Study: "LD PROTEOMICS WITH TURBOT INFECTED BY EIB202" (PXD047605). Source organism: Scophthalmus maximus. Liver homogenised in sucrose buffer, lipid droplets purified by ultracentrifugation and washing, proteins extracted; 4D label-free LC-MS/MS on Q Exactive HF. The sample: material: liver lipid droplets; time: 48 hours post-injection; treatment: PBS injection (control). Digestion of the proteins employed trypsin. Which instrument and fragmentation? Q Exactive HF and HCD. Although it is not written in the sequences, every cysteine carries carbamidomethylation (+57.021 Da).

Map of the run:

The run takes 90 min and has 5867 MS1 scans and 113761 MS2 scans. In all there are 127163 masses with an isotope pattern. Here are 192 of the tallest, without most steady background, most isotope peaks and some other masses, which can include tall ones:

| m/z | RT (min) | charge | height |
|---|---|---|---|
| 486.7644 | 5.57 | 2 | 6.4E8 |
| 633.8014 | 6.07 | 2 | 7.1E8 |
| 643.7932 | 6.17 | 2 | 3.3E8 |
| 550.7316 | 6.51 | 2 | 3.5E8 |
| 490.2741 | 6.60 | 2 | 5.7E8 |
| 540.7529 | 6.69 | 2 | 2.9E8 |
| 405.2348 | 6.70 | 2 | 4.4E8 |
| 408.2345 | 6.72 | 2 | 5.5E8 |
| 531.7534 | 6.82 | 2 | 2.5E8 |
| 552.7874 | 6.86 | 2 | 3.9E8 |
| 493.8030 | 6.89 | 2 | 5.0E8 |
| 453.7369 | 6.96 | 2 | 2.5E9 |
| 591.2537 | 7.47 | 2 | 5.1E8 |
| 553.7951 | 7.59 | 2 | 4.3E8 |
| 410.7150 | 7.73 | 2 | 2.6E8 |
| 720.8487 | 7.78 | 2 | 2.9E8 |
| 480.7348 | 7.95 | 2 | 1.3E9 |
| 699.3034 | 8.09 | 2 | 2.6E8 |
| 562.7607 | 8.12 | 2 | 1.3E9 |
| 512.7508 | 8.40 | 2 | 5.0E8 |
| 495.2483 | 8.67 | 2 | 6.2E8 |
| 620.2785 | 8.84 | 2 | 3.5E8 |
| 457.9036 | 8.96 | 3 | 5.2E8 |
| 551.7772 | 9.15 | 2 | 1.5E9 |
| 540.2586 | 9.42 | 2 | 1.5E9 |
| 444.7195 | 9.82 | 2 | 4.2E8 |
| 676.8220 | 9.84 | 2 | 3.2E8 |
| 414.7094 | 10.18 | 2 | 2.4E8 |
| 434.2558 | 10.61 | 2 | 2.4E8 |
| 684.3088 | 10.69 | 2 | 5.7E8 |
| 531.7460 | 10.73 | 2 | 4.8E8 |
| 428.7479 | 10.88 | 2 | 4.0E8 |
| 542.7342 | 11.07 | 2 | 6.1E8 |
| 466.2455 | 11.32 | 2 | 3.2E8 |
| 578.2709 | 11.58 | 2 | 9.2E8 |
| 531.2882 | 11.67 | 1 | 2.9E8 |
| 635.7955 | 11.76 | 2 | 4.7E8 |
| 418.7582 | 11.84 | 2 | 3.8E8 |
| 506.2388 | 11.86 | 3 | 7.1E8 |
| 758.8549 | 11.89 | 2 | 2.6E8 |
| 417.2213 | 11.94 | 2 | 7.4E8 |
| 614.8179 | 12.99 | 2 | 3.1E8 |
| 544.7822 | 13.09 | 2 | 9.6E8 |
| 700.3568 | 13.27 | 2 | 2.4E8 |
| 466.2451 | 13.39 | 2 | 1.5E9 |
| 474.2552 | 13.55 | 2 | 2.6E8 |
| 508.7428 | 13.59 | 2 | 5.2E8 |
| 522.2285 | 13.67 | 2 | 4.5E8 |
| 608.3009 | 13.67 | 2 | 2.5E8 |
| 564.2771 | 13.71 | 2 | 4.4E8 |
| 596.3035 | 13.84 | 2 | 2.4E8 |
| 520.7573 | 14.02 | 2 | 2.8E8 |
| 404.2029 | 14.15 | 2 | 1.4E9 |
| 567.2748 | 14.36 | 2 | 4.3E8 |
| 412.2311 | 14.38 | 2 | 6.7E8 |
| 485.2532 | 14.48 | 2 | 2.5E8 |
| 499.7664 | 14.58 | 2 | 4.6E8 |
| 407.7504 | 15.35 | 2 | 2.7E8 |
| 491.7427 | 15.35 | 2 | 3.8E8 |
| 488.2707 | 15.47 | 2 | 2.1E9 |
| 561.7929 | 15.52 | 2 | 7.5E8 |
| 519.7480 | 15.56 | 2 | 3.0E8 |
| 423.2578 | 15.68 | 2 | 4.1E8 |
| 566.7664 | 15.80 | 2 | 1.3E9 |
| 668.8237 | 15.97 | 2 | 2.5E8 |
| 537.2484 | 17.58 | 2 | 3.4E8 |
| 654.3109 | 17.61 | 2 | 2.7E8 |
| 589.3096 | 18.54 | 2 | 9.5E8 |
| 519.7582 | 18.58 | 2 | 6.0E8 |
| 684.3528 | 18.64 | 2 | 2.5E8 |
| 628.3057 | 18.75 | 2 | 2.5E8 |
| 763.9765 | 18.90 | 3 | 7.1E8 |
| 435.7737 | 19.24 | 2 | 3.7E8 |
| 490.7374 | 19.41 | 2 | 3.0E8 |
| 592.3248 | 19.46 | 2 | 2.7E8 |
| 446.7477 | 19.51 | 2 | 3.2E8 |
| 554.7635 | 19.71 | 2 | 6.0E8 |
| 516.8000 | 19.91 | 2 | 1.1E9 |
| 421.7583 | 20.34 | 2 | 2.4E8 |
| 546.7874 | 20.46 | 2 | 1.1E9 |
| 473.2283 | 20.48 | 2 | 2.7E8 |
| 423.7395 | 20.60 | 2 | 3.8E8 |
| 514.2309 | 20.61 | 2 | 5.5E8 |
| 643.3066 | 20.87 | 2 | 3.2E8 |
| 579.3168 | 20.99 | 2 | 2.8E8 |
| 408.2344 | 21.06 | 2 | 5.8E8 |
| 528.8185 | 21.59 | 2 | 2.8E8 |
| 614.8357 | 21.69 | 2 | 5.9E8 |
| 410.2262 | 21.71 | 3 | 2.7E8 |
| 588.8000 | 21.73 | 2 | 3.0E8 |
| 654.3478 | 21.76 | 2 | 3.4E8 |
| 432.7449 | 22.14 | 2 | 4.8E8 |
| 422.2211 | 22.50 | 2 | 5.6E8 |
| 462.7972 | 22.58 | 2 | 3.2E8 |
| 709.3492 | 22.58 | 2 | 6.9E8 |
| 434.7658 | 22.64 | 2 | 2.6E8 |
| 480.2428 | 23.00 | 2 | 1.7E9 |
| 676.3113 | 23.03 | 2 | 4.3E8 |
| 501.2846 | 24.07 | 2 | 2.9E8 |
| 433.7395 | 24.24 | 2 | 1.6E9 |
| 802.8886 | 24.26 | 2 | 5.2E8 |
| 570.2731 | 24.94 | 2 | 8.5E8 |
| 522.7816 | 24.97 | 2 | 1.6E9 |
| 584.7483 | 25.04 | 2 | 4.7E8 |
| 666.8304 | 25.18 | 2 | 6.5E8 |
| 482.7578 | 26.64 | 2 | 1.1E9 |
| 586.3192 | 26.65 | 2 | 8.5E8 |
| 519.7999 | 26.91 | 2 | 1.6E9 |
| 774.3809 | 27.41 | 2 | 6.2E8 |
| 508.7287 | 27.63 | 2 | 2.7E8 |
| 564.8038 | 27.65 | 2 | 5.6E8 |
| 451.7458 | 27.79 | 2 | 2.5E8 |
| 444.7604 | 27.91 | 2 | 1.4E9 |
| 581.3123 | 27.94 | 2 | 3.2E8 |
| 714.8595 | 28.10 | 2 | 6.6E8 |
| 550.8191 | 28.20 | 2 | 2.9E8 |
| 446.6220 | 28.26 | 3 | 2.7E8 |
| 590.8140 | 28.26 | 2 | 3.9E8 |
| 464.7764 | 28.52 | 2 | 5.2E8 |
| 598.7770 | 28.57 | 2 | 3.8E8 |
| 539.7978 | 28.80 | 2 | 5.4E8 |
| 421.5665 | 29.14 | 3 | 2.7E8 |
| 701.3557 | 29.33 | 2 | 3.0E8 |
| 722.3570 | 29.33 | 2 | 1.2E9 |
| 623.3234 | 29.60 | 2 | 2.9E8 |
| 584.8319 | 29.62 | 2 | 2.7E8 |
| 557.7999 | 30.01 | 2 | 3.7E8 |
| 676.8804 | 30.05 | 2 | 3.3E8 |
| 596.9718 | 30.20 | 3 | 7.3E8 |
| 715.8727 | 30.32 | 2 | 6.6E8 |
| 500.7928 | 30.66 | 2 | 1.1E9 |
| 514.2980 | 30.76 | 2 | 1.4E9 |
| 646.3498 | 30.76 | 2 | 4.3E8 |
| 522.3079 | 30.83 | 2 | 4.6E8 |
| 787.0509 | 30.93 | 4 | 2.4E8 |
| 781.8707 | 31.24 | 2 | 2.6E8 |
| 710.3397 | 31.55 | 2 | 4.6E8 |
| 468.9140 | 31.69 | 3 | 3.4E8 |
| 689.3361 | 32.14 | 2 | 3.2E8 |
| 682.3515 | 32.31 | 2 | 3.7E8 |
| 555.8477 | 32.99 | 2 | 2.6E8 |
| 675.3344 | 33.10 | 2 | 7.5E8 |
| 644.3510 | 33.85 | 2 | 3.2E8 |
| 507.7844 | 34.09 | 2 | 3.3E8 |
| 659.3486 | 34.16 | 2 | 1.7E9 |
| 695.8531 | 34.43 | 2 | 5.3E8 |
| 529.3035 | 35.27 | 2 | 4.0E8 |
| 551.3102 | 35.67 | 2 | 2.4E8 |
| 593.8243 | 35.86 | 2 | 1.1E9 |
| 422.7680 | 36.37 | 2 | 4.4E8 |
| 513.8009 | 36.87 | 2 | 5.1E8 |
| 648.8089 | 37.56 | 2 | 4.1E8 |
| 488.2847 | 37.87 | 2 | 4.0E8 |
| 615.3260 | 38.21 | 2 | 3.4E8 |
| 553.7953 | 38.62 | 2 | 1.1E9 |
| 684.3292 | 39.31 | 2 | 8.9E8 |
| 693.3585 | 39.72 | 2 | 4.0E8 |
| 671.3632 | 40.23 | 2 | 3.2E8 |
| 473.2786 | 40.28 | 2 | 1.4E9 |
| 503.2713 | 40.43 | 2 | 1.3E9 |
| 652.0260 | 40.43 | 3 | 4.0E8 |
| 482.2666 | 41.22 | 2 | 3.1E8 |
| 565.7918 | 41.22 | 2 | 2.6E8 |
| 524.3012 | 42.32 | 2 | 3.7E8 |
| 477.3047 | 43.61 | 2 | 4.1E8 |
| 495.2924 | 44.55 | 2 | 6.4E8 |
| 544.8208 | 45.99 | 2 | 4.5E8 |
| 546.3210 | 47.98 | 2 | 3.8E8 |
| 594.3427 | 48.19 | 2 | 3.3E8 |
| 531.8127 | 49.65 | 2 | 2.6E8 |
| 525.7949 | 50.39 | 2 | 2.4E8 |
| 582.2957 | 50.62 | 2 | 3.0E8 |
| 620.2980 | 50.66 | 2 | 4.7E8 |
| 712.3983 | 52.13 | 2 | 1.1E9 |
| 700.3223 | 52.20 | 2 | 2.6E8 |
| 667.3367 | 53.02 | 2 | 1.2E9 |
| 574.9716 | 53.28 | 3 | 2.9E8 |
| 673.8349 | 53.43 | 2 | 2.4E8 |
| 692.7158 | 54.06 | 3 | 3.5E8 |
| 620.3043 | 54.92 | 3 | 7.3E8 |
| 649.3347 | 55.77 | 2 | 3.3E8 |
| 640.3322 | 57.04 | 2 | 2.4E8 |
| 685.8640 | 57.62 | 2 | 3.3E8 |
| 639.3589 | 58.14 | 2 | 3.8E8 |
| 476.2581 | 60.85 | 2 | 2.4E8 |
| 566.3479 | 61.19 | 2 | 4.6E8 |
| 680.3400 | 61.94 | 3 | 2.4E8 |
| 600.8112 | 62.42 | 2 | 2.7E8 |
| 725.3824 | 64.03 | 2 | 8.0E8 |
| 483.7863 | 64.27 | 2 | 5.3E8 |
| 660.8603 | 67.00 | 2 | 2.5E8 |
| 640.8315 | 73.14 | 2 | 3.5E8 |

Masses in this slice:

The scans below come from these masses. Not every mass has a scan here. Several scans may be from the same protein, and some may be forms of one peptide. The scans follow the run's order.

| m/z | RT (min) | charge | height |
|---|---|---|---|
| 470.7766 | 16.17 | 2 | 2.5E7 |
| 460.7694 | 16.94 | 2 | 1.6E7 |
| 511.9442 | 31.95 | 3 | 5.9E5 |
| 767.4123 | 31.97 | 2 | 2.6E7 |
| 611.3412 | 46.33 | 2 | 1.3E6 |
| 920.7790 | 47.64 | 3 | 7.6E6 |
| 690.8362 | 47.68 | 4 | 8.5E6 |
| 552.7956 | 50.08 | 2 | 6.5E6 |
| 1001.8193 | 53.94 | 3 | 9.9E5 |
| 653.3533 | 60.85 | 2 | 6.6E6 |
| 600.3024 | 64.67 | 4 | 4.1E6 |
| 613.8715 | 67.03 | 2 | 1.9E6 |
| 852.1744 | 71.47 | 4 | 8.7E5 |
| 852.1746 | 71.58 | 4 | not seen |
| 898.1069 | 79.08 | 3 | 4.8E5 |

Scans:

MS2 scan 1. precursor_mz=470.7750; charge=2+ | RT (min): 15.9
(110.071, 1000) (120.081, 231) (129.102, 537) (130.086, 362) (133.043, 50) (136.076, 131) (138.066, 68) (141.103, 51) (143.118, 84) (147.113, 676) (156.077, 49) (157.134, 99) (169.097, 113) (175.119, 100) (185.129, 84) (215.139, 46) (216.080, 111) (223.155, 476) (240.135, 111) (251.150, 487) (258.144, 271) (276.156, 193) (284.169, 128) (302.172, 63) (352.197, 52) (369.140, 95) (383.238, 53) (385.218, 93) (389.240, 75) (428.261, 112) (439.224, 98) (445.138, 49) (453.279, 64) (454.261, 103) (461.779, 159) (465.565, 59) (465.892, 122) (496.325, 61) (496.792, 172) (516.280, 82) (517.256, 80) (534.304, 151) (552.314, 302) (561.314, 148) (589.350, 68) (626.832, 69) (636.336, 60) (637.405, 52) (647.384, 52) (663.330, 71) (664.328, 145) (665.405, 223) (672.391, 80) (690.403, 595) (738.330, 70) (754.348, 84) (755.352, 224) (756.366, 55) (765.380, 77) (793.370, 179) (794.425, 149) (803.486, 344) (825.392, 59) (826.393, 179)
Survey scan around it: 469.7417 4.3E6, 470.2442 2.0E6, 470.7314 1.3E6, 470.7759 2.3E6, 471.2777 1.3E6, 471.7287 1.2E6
Matched peaks:
mz,ion
110.071,H immonium
129.102,y1-H2O
130.086,y1-NH3
147.113,y1
215.139,internal LT
223.155,a2
251.150,b2
258.144,y2-H2O
276.156,y2
302.172,internal LTS
352.197,b3
389.240,y3
439.224,b4
534.304,b5-H2O
552.314,b5
589.350,y5
637.405,a6
647.384,b6-H2O
665.405,b6
672.391,y6-H2O
690.403,y6
803.486,y7
Interpretation: HLTSLLEK [0.99]
Protein: Ethanolamine-phosphate phospho-lyase (F2P81_018481, A0A6A4S2D6)

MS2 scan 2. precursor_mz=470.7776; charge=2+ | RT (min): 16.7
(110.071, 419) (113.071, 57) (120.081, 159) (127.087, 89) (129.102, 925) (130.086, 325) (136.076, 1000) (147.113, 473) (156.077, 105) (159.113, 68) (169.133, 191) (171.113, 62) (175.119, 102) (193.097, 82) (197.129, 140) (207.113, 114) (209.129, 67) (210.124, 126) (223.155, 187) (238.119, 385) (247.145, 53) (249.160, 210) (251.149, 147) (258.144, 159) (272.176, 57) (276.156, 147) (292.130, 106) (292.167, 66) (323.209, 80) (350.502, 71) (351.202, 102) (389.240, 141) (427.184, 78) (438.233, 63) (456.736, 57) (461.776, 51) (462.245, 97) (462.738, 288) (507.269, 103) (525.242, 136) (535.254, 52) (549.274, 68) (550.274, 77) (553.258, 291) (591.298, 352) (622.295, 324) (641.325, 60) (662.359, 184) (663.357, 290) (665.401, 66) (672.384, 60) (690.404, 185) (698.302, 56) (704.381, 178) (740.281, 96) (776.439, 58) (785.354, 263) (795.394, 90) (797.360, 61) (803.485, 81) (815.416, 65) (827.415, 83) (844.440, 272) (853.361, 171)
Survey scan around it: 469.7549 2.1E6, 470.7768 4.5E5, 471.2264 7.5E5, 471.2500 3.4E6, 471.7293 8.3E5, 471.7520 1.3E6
The same precursor as scan 1. Shared peaks include that scan's b2, b6, y1, y2, y3, y6 and y7.
Matched peaks:
mz,ion
110.071,H immonium
129.102,y1-H2O
130.086,y1-NH3
147.113,y1
223.155,a2
251.149,b2
258.144,y2-H2O
276.156,y2
389.240,y3
461.776,prec-H2O²⁺
665.401,b6
690.404,y6
803.485,y7
Interpretation: HLTSLLEK [0.99]
Protein: Ethanolamine-phosphate phospho-lyase (F2P81_018481, A0A6A4S2D6)

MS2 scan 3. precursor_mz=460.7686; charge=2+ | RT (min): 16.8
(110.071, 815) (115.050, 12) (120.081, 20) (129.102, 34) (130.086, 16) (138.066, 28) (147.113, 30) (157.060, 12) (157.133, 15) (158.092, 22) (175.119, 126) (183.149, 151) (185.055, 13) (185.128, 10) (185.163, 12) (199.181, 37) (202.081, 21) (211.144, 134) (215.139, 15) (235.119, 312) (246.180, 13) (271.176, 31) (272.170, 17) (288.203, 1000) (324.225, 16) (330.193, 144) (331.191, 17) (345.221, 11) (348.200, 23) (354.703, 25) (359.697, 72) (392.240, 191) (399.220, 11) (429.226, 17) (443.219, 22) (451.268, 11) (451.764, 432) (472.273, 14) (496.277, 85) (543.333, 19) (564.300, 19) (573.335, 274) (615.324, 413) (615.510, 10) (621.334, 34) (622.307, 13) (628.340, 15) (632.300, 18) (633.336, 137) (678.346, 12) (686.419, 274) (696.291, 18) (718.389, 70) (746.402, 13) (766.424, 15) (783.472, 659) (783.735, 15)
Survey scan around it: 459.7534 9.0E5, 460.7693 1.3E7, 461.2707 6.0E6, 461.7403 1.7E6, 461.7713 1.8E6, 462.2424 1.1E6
Matched peaks:
mz,ion
110.071,H immonium
158.092,y1-NH3
175.119,y1
183.149,internal PL-CO
211.144,internal PL
235.119,b2
271.176,y2-NH3
288.203,y2
330.193,b3-H2O
348.200,b3
392.240,y7²⁺
399.220,internal LIGD
451.764,prec-H2O²⁺
496.277,internal PLIGD
573.335,y5
615.324,b6-H2O
633.336,b6
686.419,y6
783.472,y7
Interpretation: HPLIGDIR [0.95]
Protein: Ethanolamine-phosphate phospho-lyase (F2P81_018481, A0A6A4S2D6)

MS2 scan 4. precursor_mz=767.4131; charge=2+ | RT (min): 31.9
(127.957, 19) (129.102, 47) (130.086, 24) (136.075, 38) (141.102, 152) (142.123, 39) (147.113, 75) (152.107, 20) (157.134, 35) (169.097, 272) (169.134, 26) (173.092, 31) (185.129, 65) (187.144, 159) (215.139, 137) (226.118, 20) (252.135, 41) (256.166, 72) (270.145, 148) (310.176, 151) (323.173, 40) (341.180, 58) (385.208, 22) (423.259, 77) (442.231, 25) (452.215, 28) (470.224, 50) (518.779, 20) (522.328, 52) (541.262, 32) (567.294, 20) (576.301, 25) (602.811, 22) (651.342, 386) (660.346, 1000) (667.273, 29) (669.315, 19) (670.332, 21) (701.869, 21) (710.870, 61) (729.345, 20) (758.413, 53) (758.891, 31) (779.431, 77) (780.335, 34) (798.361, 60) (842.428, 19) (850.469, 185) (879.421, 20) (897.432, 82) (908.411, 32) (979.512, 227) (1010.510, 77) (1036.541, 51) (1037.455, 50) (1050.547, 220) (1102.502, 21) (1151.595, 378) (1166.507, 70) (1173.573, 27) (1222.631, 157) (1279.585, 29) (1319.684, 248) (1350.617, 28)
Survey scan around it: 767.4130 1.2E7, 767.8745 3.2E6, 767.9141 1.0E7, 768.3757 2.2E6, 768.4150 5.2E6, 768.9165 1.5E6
Matched peaks:
mz,ion
129.102,y1-H2O
130.086,y1-NH3
136.075,Y immonium
141.102,internal PA-CO
147.113,y1
169.097,internal PA
173.092,internal AT
187.144,a2
215.139,b2
252.135,internal TPA-H2O
270.145,internal TPA
310.176,y2
341.180,internal PATA
423.259,y3
470.224,internal PATAE
522.328,y4
541.262,internal PATAEA
567.294,y10-H2O²⁺
576.301,y10²⁺
602.811,y11-H2O²⁺
651.342,y12-H2O²⁺
660.346,y12²⁺
701.869,y13-H2O²⁺
710.870,y13²⁺
758.413,prec-H2O²⁺
758.891,prec-NH3²⁺
779.431,y6
850.469,y7
979.512,y8
1050.547,y9
1151.595,y10
1222.631,y11
1319.684,y12
Interpretation: LTPATAEAQEVIYK [0.99]
Protein: Ethanolamine-phosphate phospho-lyase (F2P81_018481, A0A6A4S2D6)
Apparently also in the isolation window: IAALEEQLDM(ox)ETR (2+, m/z 767.87): b2 185.129, b3 256.166, y5 667.273, y7 908.411, y8 1037.455, y9 1166.507, y10 1279.585, y11 1350.617

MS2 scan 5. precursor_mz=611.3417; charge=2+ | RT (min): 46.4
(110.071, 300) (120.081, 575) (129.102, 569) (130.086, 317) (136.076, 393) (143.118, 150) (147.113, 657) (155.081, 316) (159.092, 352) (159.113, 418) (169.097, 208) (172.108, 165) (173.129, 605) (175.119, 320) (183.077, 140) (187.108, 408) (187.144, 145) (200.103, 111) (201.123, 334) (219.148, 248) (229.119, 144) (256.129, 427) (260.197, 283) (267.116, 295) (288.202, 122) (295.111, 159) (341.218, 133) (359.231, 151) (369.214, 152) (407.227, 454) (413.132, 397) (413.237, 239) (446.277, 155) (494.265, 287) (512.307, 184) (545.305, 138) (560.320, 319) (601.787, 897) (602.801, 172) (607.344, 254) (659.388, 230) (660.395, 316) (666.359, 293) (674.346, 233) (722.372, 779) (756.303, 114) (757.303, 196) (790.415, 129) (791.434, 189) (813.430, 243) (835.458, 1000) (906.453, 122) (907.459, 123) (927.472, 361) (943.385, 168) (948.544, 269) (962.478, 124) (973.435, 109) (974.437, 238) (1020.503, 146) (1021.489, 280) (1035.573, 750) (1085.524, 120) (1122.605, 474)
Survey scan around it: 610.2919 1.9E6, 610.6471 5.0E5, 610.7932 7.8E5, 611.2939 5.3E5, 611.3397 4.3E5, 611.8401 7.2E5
Matched peaks:
mz,ion
129.102,y1-H2O
130.086,y1-NH3
136.076,Y immonium
147.113,y1
159.113,a2
169.097,b2-H2O
187.108,b2
256.129,b3-H2O
369.214,b4-H2O
407.227,y3
494.265,y4
607.344,y5
722.372,y6
835.458,y7
948.544,y8
1035.573,y9
1122.605,y10
Interpretation: VSSLIDISPYK [0.99]
Protein: Ethanolamine-phosphate phospho-lyase (F2P81_018481, A0A6A4S2D6)

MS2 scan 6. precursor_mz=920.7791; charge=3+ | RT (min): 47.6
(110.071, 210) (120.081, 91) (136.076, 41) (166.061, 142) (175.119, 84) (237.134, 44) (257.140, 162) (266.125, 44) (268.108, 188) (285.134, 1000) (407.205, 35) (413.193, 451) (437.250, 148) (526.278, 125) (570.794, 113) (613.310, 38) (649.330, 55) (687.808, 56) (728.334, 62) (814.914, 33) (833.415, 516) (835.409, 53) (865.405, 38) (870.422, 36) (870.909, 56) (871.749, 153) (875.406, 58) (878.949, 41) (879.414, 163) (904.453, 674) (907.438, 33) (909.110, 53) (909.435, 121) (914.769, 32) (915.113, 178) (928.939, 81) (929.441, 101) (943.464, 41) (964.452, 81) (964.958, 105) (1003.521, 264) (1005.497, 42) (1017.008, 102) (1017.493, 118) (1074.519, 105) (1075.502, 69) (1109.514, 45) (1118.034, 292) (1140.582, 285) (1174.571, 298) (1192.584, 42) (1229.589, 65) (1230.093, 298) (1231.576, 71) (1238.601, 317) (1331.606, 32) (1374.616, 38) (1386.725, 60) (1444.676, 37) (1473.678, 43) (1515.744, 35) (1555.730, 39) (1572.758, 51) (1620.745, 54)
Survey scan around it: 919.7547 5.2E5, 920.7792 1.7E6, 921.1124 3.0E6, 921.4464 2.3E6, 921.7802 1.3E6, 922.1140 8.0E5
Matched peaks:
mz,ion
110.071,H immonium
120.081,F immonium
136.076,Y immonium
175.119,y1
237.134,internal VH
257.140,a2
266.125,internal HQ
285.134,b2
413.193,b3
437.250,y3
526.278,b4
570.794,y10²⁺
613.310,b5
649.330,y5
687.808,b11²⁺
728.334,b6
814.914,y14²⁺
833.415,y7
870.422,y15-NH3²⁺
871.749,y22³⁺
875.406,b7
878.949,y15²⁺
904.453,y8
914.769,prec-H2O³⁺
928.939,b15²⁺
929.441,b15²⁺+i
943.464,y16²⁺
964.452,b16²⁺
964.958,b16²⁺+i
1003.521,y9
1017.008,y17²⁺
1074.519,y18²⁺
1109.514,y19-NH3²⁺
1118.034,y19²⁺
1140.582,y10
1174.571,y20²⁺
1229.589,y21-H2O²⁺
1230.093,y21-NH3²⁺
1238.601,y21²⁺
1374.616,b11
1386.725,y12
1620.745,b13
Interpretation: FHQLSDFEQNQFVHVAPSPDVYR [0.99]
Protein: Ethanolamine-phosphate phospho-lyase (F2P81_018481, A0A6A4S2D6)

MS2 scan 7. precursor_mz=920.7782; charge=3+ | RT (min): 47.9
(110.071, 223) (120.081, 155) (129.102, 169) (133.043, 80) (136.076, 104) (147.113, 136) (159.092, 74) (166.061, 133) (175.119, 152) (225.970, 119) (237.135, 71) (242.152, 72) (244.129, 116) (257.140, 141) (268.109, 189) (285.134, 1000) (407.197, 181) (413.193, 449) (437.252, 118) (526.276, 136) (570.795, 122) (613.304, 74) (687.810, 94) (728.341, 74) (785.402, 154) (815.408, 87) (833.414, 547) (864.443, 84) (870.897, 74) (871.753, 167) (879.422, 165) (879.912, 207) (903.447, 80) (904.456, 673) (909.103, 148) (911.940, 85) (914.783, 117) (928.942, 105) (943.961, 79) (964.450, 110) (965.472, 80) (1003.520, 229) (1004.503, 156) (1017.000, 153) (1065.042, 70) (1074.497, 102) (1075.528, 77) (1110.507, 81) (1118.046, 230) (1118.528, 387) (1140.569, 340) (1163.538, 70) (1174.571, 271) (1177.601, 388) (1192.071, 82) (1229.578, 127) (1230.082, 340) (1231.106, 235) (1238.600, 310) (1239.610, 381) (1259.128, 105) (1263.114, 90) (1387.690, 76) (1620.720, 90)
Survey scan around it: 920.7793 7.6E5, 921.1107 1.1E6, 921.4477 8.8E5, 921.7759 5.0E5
The same precursor as scan 6 and at about the same time. Shared peaks include scan 6's y10, y10²⁺, y17²⁺, y18²⁺, y19²⁺, y20²⁺, y21²⁺ and y22³⁺.
Matched peaks:
mz,ion
110.071,H immonium
120.081,F immonium
136.076,Y immonium
175.119,y1
237.135,internal VH
242.152,internal QL
257.140,a2
285.134,b2
413.193,b3
437.252,y3
526.276,b4
570.795,y10²⁺
613.304,b5
687.810,b11²⁺
728.341,b6
815.408,y7-H2O
833.414,y7
870.897,b14-NH3²⁺
871.753,y22³⁺
879.422,b14²⁺
904.456,y8
914.783,prec-H2O³⁺
928.942,b15²⁺
964.450,b16²⁺
1003.520,y9
1017.000,y17²⁺
1074.497,y18²⁺
1118.046,y19²⁺
1140.569,y10
1174.571,y20²⁺
1229.578,y21-H2O²⁺
1230.082,y21-NH3²⁺
1238.600,y21²⁺
1620.720,b13
Interpretation: FHQLSDFEQNQFVHVAPSPDVYR [0.99]
Protein: Ethanolamine-phosphate phospho-lyase (F2P81_018481, A0A6A4S2D6)

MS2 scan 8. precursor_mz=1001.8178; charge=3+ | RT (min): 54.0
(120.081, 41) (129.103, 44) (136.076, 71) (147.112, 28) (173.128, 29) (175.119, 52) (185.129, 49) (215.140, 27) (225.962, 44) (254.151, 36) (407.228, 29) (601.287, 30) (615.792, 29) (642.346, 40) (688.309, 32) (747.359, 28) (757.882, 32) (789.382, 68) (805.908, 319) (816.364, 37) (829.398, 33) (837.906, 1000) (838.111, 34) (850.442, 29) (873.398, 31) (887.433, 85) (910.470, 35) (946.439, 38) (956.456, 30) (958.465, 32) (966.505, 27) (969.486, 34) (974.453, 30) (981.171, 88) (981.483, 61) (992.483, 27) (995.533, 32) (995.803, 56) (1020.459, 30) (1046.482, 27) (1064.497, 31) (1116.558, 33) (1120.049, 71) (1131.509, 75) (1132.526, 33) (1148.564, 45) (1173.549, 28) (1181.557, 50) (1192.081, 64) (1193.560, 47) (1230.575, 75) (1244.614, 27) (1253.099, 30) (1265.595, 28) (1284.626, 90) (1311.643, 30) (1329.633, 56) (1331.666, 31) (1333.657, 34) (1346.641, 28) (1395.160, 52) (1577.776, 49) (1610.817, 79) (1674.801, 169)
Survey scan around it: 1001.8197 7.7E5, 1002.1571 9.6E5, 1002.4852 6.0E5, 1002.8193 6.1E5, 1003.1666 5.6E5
Matched peaks:
mz,ion
120.081,F immonium
136.076,Y immonium
175.119,y1
185.129,b2
642.346,b6
789.382,y13²⁺
805.908,y14-CH4SO²⁺
829.398,y14-NH3²⁺
837.906,y14²⁺
887.433,y15²⁺
946.439,b9
966.505,y8
992.483,y17-NH3²⁺
995.803,prec-H2O³⁺
1131.509,b11
1181.557,y21²⁺
1230.575,b12
1311.643,b13-H2O
1329.633,b13
1333.657,y11
1577.776,y13
1610.817,y14-CH4SO
1674.801,y14
Interpretation: IAESLQSCGGQVVPPM(ox)GYFQQVAEHVR [0.85]
Protein: Ethanolamine-phosphate phospho-lyase (F2P81_018481, A0A6A4S2D6)

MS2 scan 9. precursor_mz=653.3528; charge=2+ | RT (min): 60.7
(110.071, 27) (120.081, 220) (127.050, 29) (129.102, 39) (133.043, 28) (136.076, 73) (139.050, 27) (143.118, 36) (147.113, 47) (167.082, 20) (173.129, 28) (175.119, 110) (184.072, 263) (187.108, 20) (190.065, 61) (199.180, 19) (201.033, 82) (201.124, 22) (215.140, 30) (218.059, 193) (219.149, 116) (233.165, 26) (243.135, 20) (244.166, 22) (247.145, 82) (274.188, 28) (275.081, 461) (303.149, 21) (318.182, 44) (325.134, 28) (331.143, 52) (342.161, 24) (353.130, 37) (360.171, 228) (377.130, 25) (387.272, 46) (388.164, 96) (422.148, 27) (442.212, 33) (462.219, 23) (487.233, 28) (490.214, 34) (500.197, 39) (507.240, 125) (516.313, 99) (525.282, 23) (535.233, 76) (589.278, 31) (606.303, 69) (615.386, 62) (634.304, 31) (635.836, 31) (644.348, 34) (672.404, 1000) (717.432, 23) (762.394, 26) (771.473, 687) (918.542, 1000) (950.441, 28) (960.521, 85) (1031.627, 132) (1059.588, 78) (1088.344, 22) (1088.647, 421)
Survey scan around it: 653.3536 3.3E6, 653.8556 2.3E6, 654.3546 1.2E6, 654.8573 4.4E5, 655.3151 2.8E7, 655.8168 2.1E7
Matched peaks:
mz,ion
120.081,F immonium
133.043,C(cam) immonium
175.119,y1
190.065,a2
215.140,internal EL-CO
218.059,b2
219.149,internal FV-CO
243.135,internal EL
247.145,internal FV
274.188,y2
275.081,b3
318.182,internal GLF
331.143,internal CGL
360.171,a4
387.272,y3
388.164,b4
507.240,a5
516.313,y4
535.233,b5
615.386,y5
634.304,b6
644.348,prec-H2O²⁺
672.404,y6
771.473,y7
918.542,y8
1031.627,y9
1088.647,y10
Interpretation: GCGLFVGVELVR [0.99]
Protein: Ethanolamine-phosphate phospho-lyase (F2P81_018481, A0A6A4S2D6)

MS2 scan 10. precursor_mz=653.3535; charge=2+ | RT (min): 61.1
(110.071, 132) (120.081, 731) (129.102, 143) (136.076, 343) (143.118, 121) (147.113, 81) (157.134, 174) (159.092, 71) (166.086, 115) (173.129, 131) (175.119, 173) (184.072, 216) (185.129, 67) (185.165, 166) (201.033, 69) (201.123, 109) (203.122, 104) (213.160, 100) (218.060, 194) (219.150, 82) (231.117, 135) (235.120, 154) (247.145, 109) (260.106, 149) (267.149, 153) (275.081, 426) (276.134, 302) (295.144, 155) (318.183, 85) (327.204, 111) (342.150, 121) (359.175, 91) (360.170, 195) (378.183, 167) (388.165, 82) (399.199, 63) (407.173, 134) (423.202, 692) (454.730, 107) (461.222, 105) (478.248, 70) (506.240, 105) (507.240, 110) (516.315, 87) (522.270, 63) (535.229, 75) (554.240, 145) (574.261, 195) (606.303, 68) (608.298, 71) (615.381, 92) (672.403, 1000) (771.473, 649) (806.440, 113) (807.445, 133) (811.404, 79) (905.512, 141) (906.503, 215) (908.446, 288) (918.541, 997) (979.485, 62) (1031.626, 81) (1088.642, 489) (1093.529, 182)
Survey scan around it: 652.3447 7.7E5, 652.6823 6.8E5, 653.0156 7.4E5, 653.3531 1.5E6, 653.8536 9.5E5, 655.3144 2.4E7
Same precursor as scan 9 and at about the same time. Shared peaks include scan 9's y1, y4, y5, y6, y7, y8, y9 and y10.
Matched peaks:
mz,ion
120.081,F immonium
175.119,y1
185.165,internal LV-CO
213.160,internal LV
218.060,b2
219.150,internal FV-CO
247.145,internal FV
275.081,b3
318.183,internal GLF
360.170,a4
388.165,b4
507.240,a5
516.315,y4
535.229,b5
615.381,y5
672.403,y6
771.473,y7
918.541,y8
1031.626,y9
1088.642,y10
Interpretation: GCGLFVGVELVR [0.99]
Protein: Ethanolamine-phosphate phospho-lyase (F2P81_018481, A0A6A4S2D6)

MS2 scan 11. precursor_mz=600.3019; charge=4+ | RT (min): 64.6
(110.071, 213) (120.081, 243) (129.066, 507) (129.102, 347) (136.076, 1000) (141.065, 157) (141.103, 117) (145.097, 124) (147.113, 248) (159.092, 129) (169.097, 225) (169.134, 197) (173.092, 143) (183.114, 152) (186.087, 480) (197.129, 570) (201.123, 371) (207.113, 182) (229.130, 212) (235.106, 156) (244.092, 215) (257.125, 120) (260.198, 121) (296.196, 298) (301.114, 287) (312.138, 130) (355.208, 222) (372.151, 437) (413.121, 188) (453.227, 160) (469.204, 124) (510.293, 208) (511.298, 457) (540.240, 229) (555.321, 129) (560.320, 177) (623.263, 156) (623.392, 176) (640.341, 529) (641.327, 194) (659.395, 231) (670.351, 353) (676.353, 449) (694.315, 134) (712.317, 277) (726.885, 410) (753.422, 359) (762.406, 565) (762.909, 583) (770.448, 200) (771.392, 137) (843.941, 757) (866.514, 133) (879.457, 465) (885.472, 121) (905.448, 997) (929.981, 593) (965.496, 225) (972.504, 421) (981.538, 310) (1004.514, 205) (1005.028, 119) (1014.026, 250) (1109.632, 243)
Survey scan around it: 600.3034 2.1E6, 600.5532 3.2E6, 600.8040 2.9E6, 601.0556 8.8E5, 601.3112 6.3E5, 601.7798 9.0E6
Matched peaks:
mz,ion
110.071,H immonium
129.066,b2
129.102,y1-H2O
136.076,Y immonium
141.103,internal PA-CO
145.097,internal AT-CO
147.113,y1
169.097,internal PA
173.092,internal AT
186.087,b3
201.123,y2-NH3
207.113,internal AY-CO
229.130,a4
235.106,internal AY
244.092,internal GAD
257.125,b4
301.114,internal GGAD
355.208,y3
372.151,b5
469.204,b6
511.298,y5
540.240,b7
555.321,y10²⁺
640.341,y6
676.353,y19³⁺
694.315,b9-H2O
726.885,y13²⁺
753.422,y7
762.406,y14²⁺
762.909,y14²⁺+i
843.941,y15²⁺
866.514,y8
879.457,y16²⁺
929.981,y17²⁺
965.496,y18²⁺
981.538,y9
1005.028,y19-H2O²⁺
1014.026,y19²⁺
1109.632,y10
Interpretation: AGGADPATAYADEVKDIIEGVHAK [0.99]
Protein: Ethanolamine-phosphate phospho-lyase (F2P81_018481, A0A6A4S2D6)
Apparently also in the isolation window: EVSDFLSYLK (2+, m/z 600.81): y2 260.198, y4 510.293, y6 770.448, y7 885.472, y8 972.504

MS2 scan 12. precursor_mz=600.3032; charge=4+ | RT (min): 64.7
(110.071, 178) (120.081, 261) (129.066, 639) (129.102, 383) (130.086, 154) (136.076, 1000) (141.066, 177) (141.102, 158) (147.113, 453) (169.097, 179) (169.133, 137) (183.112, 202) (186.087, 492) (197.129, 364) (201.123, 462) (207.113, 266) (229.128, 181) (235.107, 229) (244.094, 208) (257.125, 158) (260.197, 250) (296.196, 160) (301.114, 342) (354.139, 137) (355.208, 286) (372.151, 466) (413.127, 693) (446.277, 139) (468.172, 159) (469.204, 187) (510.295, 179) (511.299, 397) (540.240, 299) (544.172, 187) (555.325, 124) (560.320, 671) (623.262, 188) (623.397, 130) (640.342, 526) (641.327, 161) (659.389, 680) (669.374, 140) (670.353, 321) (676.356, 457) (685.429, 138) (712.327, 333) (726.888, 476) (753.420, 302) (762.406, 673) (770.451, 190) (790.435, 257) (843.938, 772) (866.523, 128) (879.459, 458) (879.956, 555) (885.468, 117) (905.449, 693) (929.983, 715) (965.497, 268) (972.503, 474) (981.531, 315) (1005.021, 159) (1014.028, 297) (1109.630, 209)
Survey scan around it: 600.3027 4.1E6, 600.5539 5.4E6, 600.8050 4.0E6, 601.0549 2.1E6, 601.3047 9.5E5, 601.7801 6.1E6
Same precursor as scan 11 and at about the same time. Recurring here: scan 11's y13²⁺, y14²⁺, y15²⁺, y16²⁺, y17²⁺, y18²⁺, y19²⁺ and y19³⁺.
Matched peaks:
mz,ion
110.071,H immonium
129.066,b2
129.102,y1-H2O
130.086,y1-NH3
136.076,Y immonium
141.102,internal PA-CO
147.113,y1
169.097,internal PA
186.087,b3
201.123,y2-NH3
207.113,internal AY-CO
229.128,a4
235.107,internal AY
244.094,internal GAD
257.125,b4
301.114,internal GGAD
354.139,b5-H2O
355.208,y3
372.151,b5
469.204,b6
511.299,y5
540.240,b7
555.325,y10²⁺
640.342,y6
669.374,y12²⁺
676.356,y19³⁺
712.327,b9
726.888,y13²⁺
753.420,y7
762.406,y14²⁺
843.938,y15²⁺
879.459,y16²⁺
879.956,y16²⁺+i
929.983,y17²⁺
965.497,y18²⁺
981.531,y9
1005.021,y19-H2O²⁺
1014.028,y19²⁺
1109.630,y10
Interpretation: AGGADPATAYADEVKDIIEGVHAK [0.99]
Protein: Ethanolamine-phosphate phospho-lyase (F2P81_018481, A0A6A4S2D6)

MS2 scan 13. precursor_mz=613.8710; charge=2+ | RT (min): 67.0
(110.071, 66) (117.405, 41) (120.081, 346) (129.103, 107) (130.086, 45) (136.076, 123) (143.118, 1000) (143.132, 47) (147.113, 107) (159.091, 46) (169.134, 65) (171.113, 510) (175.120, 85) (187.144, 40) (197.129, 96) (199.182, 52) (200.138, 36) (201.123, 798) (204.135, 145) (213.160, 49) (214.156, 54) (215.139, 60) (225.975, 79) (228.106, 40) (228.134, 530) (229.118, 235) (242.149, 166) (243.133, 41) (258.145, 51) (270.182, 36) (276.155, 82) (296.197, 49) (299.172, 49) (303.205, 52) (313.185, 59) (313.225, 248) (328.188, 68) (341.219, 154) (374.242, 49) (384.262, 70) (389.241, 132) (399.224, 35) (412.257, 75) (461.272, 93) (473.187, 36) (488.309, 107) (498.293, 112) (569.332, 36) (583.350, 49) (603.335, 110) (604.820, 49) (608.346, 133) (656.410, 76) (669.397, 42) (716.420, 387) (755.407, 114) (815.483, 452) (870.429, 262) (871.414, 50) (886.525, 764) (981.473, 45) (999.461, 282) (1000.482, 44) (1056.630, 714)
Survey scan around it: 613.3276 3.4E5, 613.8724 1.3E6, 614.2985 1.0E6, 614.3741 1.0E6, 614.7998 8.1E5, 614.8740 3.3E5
Matched peaks:
mz,ion
129.103,y1-H2O
130.086,y1-NH3
143.118,a2
147.113,y1
171.113,b2
200.138,a3
201.123,internal LD-CO
213.160,internal VL
215.139,internal IE-CO
228.134,b3
229.118,internal LD
242.149,internal GLA
243.133,internal IE
258.145,y2-H2O
270.182,internal VGL
276.155,y2
313.225,a4
328.188,internal VLD
341.219,b4
384.262,a5
389.241,y3
399.224,internal AVLD
412.257,b5
488.309,y4
603.335,y5
716.420,y6
815.483,y7
886.525,y8
1056.630,y10
Interpretation: AVGLAVLDVIEK [0.99]
Protein: Ethanolamine-phosphate phospho-lyase (F2P81_018481, A0A6A4S2D6)

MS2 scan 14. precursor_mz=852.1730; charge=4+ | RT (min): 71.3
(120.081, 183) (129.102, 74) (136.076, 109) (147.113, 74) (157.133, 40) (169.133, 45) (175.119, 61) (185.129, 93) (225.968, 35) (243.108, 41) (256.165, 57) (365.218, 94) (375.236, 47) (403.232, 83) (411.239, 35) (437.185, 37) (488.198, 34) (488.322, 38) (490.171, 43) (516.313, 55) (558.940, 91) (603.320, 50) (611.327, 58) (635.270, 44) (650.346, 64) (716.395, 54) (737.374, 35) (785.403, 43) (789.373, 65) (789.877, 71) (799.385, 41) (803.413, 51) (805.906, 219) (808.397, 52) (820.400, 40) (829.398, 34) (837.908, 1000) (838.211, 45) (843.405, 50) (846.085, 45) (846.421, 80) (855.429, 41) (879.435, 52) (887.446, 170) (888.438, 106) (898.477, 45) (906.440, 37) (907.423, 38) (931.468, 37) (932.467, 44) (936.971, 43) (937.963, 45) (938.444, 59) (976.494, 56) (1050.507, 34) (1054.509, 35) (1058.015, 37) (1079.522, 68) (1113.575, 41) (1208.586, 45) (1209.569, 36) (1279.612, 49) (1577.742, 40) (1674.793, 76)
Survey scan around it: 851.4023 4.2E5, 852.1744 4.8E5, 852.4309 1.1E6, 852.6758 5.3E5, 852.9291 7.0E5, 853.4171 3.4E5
Against scan 8, this peptide measures about 402.23 Da heavier. The peaks in common include that scan's b2, y1, y13, y13²⁺, y14, y14²⁺ and y15²⁺.
Matched peaks:
mz,ion
120.081,F immonium
136.076,Y immonium
157.133,a2
175.119,y1
185.129,b2
243.108,internal GGQ
256.165,b3
375.236,a4
403.232,b4
411.239,y3
488.322,a5
516.313,b5
558.940,y14³⁺
611.327,y5
716.395,b7
789.373,y13²⁺
789.877,y13²⁺+i
805.906,y14-CH4SO²⁺
829.398,y14-NH3²⁺
837.908,y14²⁺
887.446,y15²⁺
936.971,y16²⁺
1058.015,y19²⁺
1113.575,y9
1577.742,y13
1674.793,y14
Interpretation: IAAFIAESLQSCGGQVVPPM(ox)GYFQQVAEHVR [0.90]
Protein: Ethanolamine-phosphate phospho-lyase (F2P81_018481, A0A6A4S2D6)

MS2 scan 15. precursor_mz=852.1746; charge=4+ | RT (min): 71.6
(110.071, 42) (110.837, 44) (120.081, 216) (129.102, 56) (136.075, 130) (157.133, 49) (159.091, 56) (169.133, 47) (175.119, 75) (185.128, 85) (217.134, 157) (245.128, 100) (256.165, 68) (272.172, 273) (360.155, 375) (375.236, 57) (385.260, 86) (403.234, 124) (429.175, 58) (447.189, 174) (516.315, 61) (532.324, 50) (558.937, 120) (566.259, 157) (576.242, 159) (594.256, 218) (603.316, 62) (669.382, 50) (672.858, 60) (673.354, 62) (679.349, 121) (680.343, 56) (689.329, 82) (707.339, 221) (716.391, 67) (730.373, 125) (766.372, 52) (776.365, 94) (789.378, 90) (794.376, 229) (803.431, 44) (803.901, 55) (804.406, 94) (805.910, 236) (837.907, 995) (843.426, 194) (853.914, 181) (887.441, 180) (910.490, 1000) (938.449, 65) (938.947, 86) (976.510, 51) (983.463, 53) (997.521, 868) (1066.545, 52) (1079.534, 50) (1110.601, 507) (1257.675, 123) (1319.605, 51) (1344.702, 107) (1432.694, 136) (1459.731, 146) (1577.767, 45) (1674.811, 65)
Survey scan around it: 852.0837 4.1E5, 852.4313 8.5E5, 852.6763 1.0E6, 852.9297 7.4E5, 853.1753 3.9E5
Same precursor as scan 14 and at about the same time. The peaks in common include scan 14's b7, y1, y13, y13²⁺, y14, y14²⁺, y14³⁺ and y15²⁺.
Matched peaks:
mz,ion
110.071,H immonium
120.081,F immonium
136.075,Y immonium
157.133,a2
175.119,y1
185.128,b2
256.165,b3
375.236,a4
403.234,b4
516.315,b5
558.937,y14³⁺
716.391,b7
789.378,y13²⁺
803.431,b8
805.910,y14-CH4SO²⁺
837.907,y14²⁺
887.441,y15²⁺
1577.767,y13
1674.811,y14
Interpretation: IAAFIAESLQSCGGQVVPPM(ox)GYFQQVAEHVR [0.90]
Protein: Ethanolamine-phosphate phospho-lyase (F2P81_018481, A0A6A4S2D6)

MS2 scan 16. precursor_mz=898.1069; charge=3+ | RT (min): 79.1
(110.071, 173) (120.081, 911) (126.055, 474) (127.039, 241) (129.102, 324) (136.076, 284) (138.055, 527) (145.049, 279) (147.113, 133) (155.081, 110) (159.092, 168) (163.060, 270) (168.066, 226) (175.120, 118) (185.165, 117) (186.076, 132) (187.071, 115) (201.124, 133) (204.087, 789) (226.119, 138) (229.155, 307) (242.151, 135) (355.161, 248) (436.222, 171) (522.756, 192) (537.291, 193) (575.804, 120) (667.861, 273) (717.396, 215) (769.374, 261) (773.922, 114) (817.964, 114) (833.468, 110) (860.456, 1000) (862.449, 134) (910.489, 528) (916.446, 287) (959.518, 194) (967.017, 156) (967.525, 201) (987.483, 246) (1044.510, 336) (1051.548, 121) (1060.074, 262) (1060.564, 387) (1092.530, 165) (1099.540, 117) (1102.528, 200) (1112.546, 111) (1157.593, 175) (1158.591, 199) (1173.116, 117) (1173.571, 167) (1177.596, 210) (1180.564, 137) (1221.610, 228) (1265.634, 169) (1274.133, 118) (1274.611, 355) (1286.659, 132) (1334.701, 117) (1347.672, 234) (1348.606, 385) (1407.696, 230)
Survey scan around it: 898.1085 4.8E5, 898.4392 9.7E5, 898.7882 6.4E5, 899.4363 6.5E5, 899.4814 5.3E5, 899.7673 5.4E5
Matched peaks:
mz,ion
110.071,H immonium
120.081,F immonium
129.102,a2
147.113,y1
159.092,W immonium
436.222,y4
522.756,b9²⁺
769.374,b7
860.456,y8
916.446,b8
959.518,y9
1044.510,b9
1157.593,b10
1158.591,b10+i
1221.610,y11
1407.696,y13
Interpretation: VGAHFWAFQLQGEDFVPDIVTMGK [0.90]
Protein: Ethanolamine-phosphate phospho-lyase (F2P81_018481, A0A6A4S2D6)

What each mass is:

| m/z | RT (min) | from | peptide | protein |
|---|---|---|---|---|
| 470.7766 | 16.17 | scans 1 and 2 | HLTSLLEK | Ethanolamine-phosphate phospho-lyase (A0A6A4S2D6) |
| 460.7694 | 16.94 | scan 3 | HPLIGDIR | Ethanolamine-phosphate phospho-lyase (A0A6A4S2D6) |
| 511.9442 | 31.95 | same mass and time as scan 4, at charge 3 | LTPATAEAQEVIYK | Ethanolamine-phosphate phospho-lyase (A0A6A4S2D6) |
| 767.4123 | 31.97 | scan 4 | LTPATAEAQEVIYK | Ethanolamine-phosphate phospho-lyase (A0A6A4S2D6) |
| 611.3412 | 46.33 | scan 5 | VSSLIDISPYK | Ethanolamine-phosphate phospho-lyase (A0A6A4S2D6) |
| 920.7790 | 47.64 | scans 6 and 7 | FHQLSDFEQNQFVHVAPSPDVYR | Ethanolamine-phosphate phospho-lyase (A0A6A4S2D6) |
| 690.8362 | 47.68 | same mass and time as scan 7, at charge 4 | FHQLSDFEQNQFVHVAPSPDVYR | Ethanolamine-phosphate phospho-lyase (A0A6A4S2D6) |
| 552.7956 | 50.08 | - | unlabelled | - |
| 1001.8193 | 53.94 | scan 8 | IAESLQSCGGQVVPPM(ox)GYFQQVAEHVR | Ethanolamine-phosphate phospho-lyase (A0A6A4S2D6) |
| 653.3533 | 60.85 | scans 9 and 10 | GCGLFVGVELVR | Ethanolamine-phosphate phospho-lyase (A0A6A4S2D6) |
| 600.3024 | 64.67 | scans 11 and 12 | AGGADPATAYADEVKDIIEGVHAK | Ethanolamine-phosphate phospho-lyase (A0A6A4S2D6) |
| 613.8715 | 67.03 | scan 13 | AVGLAVLDVIEK | Ethanolamine-phosphate phospho-lyase (A0A6A4S2D6) |
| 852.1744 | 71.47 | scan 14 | IAAFIAESLQSCGGQVVPPM(ox)GYFQQVAEHVR | Ethanolamine-phosphate phospho-lyase (A0A6A4S2D6) |
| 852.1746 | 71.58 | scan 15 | IAAFIAESLQSCGGQVVPPM(ox)GYFQQVAEHVR | Ethanolamine-phosphate phospho-lyase (A0A6A4S2D6) |
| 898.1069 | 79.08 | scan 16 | VGAHFWAFQLQGEDFVPDIVTMGK | Ethanolamine-phosphate phospho-lyase (A0A6A4S2D6) |

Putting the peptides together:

- Scans 1, 2, 3, 4, 5, 6, 7, 8, 9, 10, 11, 12, 13, 14, 15 and 16: 11 peptides of Ethanolamine-phosphate phospho-lyase (F2P81_018481, A0A6A4S2D6). These scans cover residues 735-768, 773-796, 800-830, 848-871, 911-922, 935-942, 947-966 and 971-984 of its 1051 residues.